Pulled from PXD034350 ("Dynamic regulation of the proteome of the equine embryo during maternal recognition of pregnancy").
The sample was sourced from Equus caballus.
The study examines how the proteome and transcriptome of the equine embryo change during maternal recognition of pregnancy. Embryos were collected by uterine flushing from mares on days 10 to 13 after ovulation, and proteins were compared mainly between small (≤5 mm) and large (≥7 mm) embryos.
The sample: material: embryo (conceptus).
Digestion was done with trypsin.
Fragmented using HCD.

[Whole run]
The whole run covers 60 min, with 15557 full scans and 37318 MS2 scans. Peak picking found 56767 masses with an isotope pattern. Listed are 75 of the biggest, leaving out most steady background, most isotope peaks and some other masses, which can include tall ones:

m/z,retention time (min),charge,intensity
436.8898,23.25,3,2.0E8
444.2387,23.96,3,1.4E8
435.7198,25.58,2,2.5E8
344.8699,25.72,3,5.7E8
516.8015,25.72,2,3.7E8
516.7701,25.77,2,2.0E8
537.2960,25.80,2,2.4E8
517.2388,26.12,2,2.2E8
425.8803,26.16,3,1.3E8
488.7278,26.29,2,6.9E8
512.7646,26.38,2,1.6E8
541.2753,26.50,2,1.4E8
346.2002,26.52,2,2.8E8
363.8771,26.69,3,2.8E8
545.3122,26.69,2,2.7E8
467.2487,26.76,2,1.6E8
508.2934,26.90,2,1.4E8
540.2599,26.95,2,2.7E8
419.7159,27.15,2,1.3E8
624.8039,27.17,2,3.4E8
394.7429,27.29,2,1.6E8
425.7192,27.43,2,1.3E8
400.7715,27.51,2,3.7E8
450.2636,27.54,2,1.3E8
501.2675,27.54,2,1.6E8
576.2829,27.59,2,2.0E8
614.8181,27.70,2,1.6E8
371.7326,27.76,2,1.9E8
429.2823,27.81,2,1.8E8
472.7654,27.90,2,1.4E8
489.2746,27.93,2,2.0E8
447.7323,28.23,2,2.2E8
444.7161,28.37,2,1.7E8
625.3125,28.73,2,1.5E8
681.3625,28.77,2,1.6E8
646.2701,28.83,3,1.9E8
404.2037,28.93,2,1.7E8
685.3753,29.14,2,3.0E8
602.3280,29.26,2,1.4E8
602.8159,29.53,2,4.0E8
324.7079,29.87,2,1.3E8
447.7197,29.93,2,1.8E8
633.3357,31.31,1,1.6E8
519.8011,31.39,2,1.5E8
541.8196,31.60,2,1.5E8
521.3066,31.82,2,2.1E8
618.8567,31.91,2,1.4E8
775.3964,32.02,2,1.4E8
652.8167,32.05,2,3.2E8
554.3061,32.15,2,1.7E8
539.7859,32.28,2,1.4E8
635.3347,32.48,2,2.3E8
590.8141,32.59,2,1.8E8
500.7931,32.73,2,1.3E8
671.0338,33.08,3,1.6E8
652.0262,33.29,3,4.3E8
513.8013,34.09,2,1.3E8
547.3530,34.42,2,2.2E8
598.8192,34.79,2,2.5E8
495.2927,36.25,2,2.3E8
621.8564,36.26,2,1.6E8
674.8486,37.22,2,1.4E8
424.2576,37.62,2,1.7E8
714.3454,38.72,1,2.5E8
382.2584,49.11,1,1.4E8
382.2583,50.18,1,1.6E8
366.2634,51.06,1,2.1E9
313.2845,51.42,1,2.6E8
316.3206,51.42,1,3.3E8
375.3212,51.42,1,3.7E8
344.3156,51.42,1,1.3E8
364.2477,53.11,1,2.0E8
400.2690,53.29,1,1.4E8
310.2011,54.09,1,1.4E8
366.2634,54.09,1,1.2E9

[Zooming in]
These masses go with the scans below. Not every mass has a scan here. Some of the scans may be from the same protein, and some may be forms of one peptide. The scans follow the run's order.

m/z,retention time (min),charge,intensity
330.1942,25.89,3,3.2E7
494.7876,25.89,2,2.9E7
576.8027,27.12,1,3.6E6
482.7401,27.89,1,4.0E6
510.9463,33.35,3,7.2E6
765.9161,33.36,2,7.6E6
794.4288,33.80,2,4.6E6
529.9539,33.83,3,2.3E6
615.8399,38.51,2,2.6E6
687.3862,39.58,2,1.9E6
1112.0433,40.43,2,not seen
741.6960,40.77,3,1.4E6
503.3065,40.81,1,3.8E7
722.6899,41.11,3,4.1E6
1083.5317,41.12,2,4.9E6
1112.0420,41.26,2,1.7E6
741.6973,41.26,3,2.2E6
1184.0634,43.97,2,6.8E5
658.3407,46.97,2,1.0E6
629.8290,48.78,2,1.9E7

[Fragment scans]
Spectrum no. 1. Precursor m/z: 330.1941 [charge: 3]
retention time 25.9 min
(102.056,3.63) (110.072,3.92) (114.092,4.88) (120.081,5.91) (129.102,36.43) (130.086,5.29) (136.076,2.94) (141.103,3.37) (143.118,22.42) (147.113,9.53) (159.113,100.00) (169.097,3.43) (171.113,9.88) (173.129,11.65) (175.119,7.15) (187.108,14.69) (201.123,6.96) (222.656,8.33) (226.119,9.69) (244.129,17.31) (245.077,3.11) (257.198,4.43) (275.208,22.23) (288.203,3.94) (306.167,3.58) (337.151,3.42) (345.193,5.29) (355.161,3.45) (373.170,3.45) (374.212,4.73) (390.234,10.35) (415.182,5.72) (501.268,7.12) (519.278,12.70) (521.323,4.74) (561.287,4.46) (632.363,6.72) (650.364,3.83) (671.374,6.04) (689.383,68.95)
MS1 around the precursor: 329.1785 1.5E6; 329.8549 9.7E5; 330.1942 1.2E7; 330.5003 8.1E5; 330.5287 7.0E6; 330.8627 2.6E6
Peak labels:
y6 689.383
y1-H2O 129.102
y2 275.208
int(SVG) 244.129
y3-NH3++ 187.108
y4 519.278
a2 173.129
y3 390.234
int(SVG-H2O) 226.119
y1 147.113
y4-H2O 501.268
b2 201.123
y5 632.363
y6-H2O 671.374
int(GLED) 415.182
y1-NH3 130.086
y6++ 345.193
y2-H2O 257.198
imm(E) 102.056
int(EDK) 373.170
int(EDK-H2O) 355.161
Leading candidate: LSVGLEDKK (0.99)
Protein: Cystathionine gamma-lyase (CTH, A0A9L0R180)

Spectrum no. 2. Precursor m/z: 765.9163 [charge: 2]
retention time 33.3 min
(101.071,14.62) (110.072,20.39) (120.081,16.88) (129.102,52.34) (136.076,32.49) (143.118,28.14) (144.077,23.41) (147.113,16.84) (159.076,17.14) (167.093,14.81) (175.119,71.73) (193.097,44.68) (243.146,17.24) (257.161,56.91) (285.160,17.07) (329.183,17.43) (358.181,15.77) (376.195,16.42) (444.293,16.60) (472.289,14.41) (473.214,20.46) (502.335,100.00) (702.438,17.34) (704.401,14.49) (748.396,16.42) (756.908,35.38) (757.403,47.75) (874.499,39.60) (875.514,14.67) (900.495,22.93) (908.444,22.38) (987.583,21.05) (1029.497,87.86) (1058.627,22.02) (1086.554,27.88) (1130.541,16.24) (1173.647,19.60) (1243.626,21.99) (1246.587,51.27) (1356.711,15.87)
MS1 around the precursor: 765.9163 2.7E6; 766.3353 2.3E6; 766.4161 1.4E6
Peak labels:
y4 502.335
b10 1029.497
y1 175.119
precursor-NH3++ 757.403
y8 874.499
precursor-H2O++ 756.908
y10 1058.627
b12 1243.626
y9 987.583
b4 473.214
y11 1173.647
b11 1130.541
b13 1356.711
b3 358.181
y6 704.401
Leading candidate: SNRDALGISDTLIR (0.99)
Protein: Cystathionine gamma-lyase (CTH, A0A9L0R180)

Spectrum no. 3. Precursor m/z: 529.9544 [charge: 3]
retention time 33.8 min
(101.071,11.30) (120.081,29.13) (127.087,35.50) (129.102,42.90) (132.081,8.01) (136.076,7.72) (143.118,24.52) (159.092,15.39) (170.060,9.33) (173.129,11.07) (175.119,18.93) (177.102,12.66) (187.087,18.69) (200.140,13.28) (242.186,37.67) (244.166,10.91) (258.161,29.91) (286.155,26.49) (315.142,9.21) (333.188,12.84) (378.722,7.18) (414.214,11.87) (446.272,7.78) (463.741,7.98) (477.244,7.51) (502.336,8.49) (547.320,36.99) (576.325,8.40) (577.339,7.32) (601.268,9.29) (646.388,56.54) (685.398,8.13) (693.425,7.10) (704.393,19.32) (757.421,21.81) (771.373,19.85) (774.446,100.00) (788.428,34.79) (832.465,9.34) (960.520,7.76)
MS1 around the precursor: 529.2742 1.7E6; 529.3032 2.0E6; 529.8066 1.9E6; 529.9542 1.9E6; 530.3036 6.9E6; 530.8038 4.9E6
Peak labels:
b7 771.373
y6 704.393
y1 175.119
b5 601.268
y4 502.336
b9-H2O++ 477.244
Leading candidate: SNRD(+57.02)ALGISDTLIR (0.25); else (+57.02)-SNRDALGISDTLIR (0.10)
The doubt is over which residue is modified.
Protein: Cystathionine gamma-lyase (CTH, A0A9L0R180), if the peptide is right

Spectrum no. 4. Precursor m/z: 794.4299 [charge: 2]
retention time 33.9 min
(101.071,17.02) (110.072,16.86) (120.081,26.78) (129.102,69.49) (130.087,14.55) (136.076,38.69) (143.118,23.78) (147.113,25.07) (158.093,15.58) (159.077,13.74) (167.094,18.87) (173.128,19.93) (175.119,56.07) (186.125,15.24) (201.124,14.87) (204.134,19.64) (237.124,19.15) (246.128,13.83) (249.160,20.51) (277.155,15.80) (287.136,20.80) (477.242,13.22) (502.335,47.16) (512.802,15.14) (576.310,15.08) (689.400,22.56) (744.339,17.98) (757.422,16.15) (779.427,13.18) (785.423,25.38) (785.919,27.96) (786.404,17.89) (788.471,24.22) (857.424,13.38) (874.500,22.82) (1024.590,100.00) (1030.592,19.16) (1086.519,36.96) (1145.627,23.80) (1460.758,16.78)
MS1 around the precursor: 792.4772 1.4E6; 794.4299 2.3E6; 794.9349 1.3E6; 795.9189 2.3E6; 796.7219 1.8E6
Peak labels:
y1 175.119
y4 502.335
b10 1086.519
precursor-NH3++ 785.919
precursor-H2O++ 785.423
y8 874.500
y1-NH3 158.093
b9-H2O++ 477.242
Leading candidate: SNRD(+57.02)ALGISDTLIR (0.20); else (+57.02)-SNRDALGISDTLIR (0.10); else SNRDALGISD(+57.02)TLIR (0.05)
The doubt is over which residue is modified.
Protein: Cystathionine gamma-lyase (CTH, A0A9L0R180), if the peptide is right

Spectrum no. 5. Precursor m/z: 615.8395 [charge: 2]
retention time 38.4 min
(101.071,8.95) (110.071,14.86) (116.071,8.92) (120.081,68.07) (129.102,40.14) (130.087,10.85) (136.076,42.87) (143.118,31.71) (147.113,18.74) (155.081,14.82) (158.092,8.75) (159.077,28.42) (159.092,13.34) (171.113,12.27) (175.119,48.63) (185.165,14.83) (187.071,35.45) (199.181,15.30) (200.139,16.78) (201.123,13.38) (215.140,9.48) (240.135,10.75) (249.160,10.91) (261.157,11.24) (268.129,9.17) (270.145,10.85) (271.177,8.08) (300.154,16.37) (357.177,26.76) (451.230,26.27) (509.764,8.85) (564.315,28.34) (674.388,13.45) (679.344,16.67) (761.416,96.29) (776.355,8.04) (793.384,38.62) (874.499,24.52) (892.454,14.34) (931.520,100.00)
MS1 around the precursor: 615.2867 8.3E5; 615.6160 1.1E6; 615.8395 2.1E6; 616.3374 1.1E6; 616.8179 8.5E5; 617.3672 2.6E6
Peak labels:
y8 931.520
y6 761.416
y1 175.119
b2 187.071
int(LG-CO) 143.118
a2 159.077
b4 357.177
y7 874.499
b3 300.154
y5 674.388
int(IS) 201.123
int(LG) 171.113
int(TL) 215.140
y1-NH3 158.092
y2-NH3 271.177
Leading candidate: DALGISD(+57.02)TLIR (0.70)
Protein: Cystathionine gamma-lyase (CTH, A0A9L0R180), if the peptide is right

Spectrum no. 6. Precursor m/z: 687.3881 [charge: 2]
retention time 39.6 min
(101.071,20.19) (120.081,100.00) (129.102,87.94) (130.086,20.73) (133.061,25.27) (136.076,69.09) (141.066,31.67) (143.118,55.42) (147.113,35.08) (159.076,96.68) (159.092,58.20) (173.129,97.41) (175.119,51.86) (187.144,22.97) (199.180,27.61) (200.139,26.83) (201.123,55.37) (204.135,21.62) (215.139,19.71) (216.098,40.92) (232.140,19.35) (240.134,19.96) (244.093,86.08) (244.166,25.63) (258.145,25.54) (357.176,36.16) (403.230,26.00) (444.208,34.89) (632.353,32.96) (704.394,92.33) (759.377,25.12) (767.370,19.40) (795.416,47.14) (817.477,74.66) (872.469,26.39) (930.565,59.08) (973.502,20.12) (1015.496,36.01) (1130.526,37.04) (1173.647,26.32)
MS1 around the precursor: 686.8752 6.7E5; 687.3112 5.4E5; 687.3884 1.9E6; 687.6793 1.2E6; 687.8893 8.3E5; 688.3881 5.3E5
Peak labels:
a2 173.129
y7 704.394
y1-H2O 129.102
y8 817.477
y9 930.565
b2 201.123
int(LGE(+57.02)) 357.176
y1 147.113
b4 444.208
y2-H2O 200.139
y11 1173.647
y4 403.230
b3 258.145
y1-NH3 130.086
b3-H2O 240.134
Leading candidate: SLGE(+57.02)LISTLNAAK (0.90)
Protein: Triosephosphate isomerase (TPI1, F6TZS9)

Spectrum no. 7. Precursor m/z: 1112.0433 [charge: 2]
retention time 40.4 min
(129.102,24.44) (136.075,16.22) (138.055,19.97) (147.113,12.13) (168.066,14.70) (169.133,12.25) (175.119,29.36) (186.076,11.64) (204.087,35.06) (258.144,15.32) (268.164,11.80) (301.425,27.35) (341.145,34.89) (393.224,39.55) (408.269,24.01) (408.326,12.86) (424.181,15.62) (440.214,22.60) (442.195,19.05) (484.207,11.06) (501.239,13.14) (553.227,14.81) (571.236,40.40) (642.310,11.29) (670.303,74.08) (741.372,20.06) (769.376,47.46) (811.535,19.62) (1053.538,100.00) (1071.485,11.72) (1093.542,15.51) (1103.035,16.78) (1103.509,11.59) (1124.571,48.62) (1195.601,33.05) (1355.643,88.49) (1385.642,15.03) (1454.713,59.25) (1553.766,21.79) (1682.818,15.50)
Peak labels:
y9 1053.538
y12 1355.643
b6 670.303
y13 1454.713
y10 1124.571
b7 769.376
int(PAD(+57.02)TE) 571.236
y3 393.224
int(PAD(+57.02)) 341.145
y11 1195.601
y1 175.119
b4 440.214
y14 1553.766
a7 741.372
int(PAD(+57.02)T) 442.195
precursor-H2O++ 1103.035
imm(Y) 136.075
y15 1682.818
a2 169.133
b3 268.164
a6 642.310
Leading candidate: VPAD(+57.02)TEVVC(+57.02)AAPTAYIDFAR (0.70); else (+57.02)-VPADTEVVC(+57.02)AAPTAYIDFAR (0.20)
The doubt is over which residue is modified.
Protein: Triosephosphate isomerase (TPI1, F6TZS9)

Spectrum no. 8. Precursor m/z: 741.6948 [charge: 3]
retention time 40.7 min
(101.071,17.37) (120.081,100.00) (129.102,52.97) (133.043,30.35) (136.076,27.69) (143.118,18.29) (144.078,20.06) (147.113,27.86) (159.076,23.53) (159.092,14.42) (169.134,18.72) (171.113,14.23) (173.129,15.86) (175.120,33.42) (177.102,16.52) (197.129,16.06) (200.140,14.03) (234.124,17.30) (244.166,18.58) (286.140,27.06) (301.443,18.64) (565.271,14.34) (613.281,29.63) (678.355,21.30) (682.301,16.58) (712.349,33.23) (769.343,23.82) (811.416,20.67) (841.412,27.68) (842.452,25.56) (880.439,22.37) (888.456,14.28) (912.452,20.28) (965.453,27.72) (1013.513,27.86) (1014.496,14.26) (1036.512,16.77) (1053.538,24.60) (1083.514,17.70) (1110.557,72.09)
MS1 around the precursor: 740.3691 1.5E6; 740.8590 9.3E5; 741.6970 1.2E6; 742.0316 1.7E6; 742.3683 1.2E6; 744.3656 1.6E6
Peak labels:
imm(F) 120.081
y9 1110.557
y1 175.120
b7 712.349
imm(C(cam)) 133.043
b6 613.281
y8 1013.513
imm(Y) 136.076
y6 841.412
int(ID(+57.02)) 286.140
y5 678.355
b8 811.416
y7 912.452
a2 169.134
b2 197.129
y4 565.271
Leading candidate: VPADTEVVC(+57.02)AAPTAYID(+57.02)FAR (0.70)
Protein: Triosephosphate isomerase (TPI1, F6TZS9), if the peptide is right

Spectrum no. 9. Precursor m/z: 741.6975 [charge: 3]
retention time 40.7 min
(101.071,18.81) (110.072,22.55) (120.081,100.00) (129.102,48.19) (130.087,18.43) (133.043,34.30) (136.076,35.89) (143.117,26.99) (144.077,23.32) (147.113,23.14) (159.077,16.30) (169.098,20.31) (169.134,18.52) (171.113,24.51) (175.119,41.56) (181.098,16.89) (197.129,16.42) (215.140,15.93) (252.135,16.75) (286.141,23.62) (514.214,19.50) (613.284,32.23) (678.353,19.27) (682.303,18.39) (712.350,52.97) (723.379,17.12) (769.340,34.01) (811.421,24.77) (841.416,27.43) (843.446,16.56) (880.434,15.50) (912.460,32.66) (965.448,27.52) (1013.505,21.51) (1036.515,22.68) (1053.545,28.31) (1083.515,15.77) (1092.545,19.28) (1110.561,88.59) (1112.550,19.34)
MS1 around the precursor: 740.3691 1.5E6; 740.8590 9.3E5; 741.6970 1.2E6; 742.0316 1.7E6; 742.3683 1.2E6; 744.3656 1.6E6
Peak labels:
imm(F) 120.081
y9 1110.561
b7 712.350
y1 175.119
imm(Y) 136.076
imm(C(cam)) 133.043
y7 912.460
b6 613.284
y6 841.416
b8 811.421
int(ID(+57.02)) 286.141
y8 1013.505
int(PA) 169.098
int(PADTE) 514.214
y9-H2O 1092.545
y5 678.353
a2 169.134
b2 197.129
Leading candidate: VPADTEVVC(+57.02)AAPTAYID(+57.02)FAR (0.70)
Protein: Triosephosphate isomerase (TPI1, F6TZS9), if the peptide is right

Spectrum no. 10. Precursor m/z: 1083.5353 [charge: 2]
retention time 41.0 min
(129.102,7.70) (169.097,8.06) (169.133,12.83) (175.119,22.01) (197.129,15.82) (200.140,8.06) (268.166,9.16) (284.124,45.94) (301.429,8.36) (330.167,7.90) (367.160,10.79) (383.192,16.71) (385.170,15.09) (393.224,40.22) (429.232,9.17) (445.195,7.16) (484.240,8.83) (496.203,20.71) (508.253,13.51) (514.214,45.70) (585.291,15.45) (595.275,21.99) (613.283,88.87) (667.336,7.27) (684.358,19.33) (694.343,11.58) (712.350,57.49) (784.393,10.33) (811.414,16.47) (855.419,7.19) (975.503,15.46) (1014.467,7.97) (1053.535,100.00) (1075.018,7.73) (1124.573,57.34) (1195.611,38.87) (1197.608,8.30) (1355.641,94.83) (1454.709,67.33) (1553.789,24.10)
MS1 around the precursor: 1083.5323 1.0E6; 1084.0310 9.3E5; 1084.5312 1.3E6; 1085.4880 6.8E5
Peak labels:
y9 1053.535
y12 1355.641
b6 613.283
y13 1454.709
b7 712.350
y10 1124.573
int(PAD) 284.124
int(PADTE) 514.214
y3 393.224
y11 1195.611
y14 1553.789
y1 175.119
b6-H2O 595.275
a7 684.358
b4 383.192
b8 811.414
b2 197.129
a6 585.291
int(PADT) 385.170
y4 508.253
a2 169.133
b7-H2O 694.343
y6 784.393
int(TEVV) 429.232
b3 268.166
b5 484.240
int(PA) 169.097
int(TEV) 330.167
precursor-NH3++ 1075.018
int(DTEV) 445.195
Leading candidate: VPADTEVVC(+57.02)AAPTAYIDFAR (0.99)
Protein: Triosephosphate isomerase (TPI1, F6TZS9)

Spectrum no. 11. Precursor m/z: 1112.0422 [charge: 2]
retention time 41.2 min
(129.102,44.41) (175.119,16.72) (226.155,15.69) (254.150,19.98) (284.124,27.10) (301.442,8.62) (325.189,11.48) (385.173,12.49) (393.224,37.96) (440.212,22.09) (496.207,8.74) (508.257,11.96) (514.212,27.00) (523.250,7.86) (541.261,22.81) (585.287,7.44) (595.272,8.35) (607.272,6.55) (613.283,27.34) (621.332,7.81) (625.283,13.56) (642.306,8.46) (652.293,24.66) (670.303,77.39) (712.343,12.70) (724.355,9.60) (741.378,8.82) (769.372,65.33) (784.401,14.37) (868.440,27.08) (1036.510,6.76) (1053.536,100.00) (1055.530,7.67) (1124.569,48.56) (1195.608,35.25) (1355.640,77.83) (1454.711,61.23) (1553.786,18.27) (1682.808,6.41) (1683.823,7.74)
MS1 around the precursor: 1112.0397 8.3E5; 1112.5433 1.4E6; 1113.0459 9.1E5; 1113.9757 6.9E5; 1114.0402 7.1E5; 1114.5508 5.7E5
Relative to scan 10, this peptide measures about 57.01 Da heavier. The peaks in common include that scan's y4, y6, y9, y10, y11, y12, y13 and y14. Moved by the same mass: scan 10's b2 to 254.150, b3 to 325.189, b4 to 440.212, b5 to 541.261, b6 to 670.303.
Peak labels:
y9 1053.536
y12 1355.640
b6 670.303
b7 769.372
y13 1454.711
y10 1124.569
a1 129.102
y3 393.224
y11 1195.608
int(PADTEV) 613.283
int(PAD) 284.124
b8 868.440
int(PADTE) 514.212
b6-H2O 652.293
b5 541.261
b4 440.212
b2 254.150
y14 1553.786
y1 175.119
a2 226.155
y6 784.401
int(PADT) 385.173
y4 508.257
b3 325.189
a7 741.378
a6 642.306
b5-H2O 523.250
y5 621.332
y15 isotope 1683.823
y9-NH3 1036.510
y15 1682.808
Leading candidate: (+57.02)-VPADTEVVC(+57.02)AAPTAYIDFAR (0.75)
Protein: Triosephosphate isomerase (TPI1, F6TZS9), if the peptide is right

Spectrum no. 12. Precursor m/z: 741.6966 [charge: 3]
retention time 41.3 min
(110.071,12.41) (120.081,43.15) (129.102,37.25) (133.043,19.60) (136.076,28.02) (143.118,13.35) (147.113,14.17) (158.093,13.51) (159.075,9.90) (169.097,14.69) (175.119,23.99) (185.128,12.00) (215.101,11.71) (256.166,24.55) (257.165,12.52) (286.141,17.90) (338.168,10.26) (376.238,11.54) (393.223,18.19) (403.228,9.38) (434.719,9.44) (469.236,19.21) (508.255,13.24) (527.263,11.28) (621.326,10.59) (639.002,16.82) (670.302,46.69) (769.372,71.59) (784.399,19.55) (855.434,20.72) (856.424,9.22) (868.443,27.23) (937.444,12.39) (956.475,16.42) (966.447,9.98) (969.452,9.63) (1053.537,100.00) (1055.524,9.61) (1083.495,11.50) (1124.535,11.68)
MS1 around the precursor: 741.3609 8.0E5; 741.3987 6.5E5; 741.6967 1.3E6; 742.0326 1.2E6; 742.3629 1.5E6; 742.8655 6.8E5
Against scan 10, this peptide measures about 57.01 Da heavier. The peaks in common include scan 10's y1, y3, y4, y6 and y9. Shifted by that mass: scan 10's b6 to 670.302, b7 to 769.372, b8 to 868.443.
Peak labels:
y9 1053.537
b7 769.372
b6 670.302
imm(F) 120.081
a1 129.102
imm(Y) 136.076
b8 868.443
y1 175.119
y7 855.434
imm(C(cam)) 133.043
y6 784.399
y3 393.223
y8 956.475
int(PA) 169.097
y1-NH3 158.093
y4 508.255
y9++ 527.263
y5 621.326
Leading candidate: (+57.02)-VPADTEVVC(+57.02)AAPTAYIDFAR (0.65)
Protein: Triosephosphate isomerase (TPI1, F6TZS9), if the peptide is right

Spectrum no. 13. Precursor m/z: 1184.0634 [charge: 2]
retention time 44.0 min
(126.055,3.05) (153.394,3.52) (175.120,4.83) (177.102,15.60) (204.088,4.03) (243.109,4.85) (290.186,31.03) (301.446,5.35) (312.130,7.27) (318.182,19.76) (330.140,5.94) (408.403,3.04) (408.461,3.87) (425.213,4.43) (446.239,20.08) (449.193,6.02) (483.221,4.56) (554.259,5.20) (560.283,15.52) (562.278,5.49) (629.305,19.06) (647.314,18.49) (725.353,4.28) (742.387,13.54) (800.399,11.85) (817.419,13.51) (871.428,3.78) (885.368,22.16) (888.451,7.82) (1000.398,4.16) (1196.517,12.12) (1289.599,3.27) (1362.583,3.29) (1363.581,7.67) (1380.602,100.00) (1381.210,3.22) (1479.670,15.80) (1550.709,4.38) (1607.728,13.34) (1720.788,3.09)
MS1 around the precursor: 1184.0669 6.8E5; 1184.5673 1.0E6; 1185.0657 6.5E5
Peak labels:
y11 1380.602
a2 290.186
y6 885.368
b3 446.239
b2 318.182
b5-H2O 629.305
b5 647.314
y12 1479.670
a1 177.102
b4 560.283
b6-H2O 742.387
b7 817.419
y14 1607.728
y9 1196.517
b7-NH3 800.399
b8 888.451
y11-NH3 1363.581
int(QNS-H2O) 312.130
y3 449.193
int(QNS) 330.140
y4 562.278
int(QN) 243.109
y1 175.120
y13 1550.709
y7 1000.398
b8-NH3 871.428
y11-H2O 1362.583
Leading candidate: (+57.02)-FLQNSLGAVPSPVDC(+57.02)YLC(+57.02)NR (0.70)
Protein: Cystathionine gamma-lyase (CTH, A0A9L0R180), if the peptide is right

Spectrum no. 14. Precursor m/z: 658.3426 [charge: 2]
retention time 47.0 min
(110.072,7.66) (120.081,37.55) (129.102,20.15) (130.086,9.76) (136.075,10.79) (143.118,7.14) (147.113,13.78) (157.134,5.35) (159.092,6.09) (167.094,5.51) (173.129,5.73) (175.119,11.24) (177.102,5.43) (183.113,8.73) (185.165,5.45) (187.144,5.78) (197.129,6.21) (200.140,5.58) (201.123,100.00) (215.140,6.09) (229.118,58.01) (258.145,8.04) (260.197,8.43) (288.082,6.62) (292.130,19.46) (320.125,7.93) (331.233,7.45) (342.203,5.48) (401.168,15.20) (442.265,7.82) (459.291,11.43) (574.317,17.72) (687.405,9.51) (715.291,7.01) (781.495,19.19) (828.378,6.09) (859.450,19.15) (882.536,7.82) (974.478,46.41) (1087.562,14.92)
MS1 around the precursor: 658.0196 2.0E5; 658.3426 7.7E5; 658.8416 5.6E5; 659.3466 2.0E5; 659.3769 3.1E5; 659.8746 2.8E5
Peak labels:
a2 201.123
b2 229.118
y8 974.478
y1-H2O 129.102
y7 859.450
y5 574.317
int(LDD(+57.02)) 401.168
y9 1087.562
y1 147.113
y4 459.291
y1-NH3 130.086
y6 687.405
y2 260.197
y4-NH3 442.265
y3 331.233
int(DD(+57.02)) 288.082
b3 342.203
Leading candidate: DLLDD(+57.02)LDQALK (0.75)
Protein: Cystathionine gamma-lyase (CTH, A0A9L0R180), if the peptide is right

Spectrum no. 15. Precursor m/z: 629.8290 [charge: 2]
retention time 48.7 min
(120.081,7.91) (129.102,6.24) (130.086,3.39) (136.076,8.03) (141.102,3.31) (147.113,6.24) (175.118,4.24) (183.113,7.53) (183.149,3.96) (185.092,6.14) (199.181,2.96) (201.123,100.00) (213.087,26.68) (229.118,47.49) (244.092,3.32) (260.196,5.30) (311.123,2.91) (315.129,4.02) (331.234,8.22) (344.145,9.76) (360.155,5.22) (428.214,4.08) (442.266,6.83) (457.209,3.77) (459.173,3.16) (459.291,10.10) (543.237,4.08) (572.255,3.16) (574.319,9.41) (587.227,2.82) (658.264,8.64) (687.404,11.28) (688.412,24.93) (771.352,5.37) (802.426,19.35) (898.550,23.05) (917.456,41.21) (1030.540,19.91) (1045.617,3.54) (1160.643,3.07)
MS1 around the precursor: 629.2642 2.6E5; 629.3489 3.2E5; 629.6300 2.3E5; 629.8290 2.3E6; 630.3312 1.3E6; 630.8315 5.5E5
Peak labels:
a2 201.123
b2 229.118
y8 917.456
y9 1030.540
y7 802.426
y6 687.404
y4 459.291
int(LDD) 344.145
y5 574.319
y3 331.234
y4-NH3 442.266
y1-H2O 129.102
y1 147.113
y2 260.196
int(LDQA) 428.214
int(DQA) 315.129
y1-NH3 130.086
int(DQ) 244.092
b5 572.255
int(DDLD) 459.173
Leading candidate: DLLDDLDQALK (0.99)
Protein: Cystathionine gamma-lyase (CTH, A0A9L0R180)

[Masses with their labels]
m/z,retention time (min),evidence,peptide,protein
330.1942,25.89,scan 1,LSVGLEDKK,CTH
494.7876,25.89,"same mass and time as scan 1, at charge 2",LSVGLEDKK,CTH
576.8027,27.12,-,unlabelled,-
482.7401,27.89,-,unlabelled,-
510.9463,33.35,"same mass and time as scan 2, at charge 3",SNRDALGISDTLIR,CTH
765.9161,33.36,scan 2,SNRDALGISDTLIR,CTH
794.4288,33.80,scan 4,SNRD(+57.02)ALGISDTLIR (only a guess),"CTH, if the peptide is right"
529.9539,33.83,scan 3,SNRD(+57.02)ALGISDTLIR (only a guess),"CTH, if the peptide is right"
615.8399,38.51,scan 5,DALGISD(+57.02)TLIR (uncertain),"CTH, if the peptide is right"
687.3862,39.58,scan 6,SLGE(+57.02)LISTLNAAK,TPI1
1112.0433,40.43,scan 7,VPAD(+57.02)TEVVC(+57.02)AAPTAYIDFAR (site uncertain),TPI1
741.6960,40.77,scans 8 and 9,VPADTEVVC(+57.02)AAPTAYID(+57.02)FAR (uncertain),"TPI1, if the peptide is right"
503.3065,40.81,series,"likely an ethoxylated polymer, one of a series 44.026 Da apart in neutral mass",-
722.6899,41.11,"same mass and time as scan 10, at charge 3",VPADTEVVC(+57.02)AAPTAYIDFAR,TPI1
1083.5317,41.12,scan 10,VPADTEVVC(+57.02)AAPTAYIDFAR,TPI1
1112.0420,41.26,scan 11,(+57.02)-VPADTEVVC(+57.02)AAPTAYIDFAR (uncertain),"TPI1, if the peptide is right"
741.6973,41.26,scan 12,(+57.02)-VPADTEVVC(+57.02)AAPTAYIDFAR (uncertain),"TPI1, if the peptide is right"
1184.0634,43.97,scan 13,(+57.02)-FLQNSLGAVPSPVDC(+57.02)YLC(+57.02)NR (uncertain),"CTH, if the peptide is right"
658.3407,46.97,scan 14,DLLDD(+57.02)LDQALK (uncertain),"CTH, if the peptide is right"
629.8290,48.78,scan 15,DLLDDLDQALK,CTH

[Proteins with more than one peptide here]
- Scans 1, 2 and 15: 3 peptides of Cystathionine gamma-lyase (CTH, A0A9L0R180). These scans cover residues 389-422 of its 432 residues. Scans 3, 4, 5, 13 and 14 may belong here too.
- Scans 6, 7 and 10: 2 peptides of Triosephosphate isomerase (TPI1, F6TZS9). These scans cover residues 58-90 of its 286 residues. Scans 8, 9, 11 and 12 may belong here too.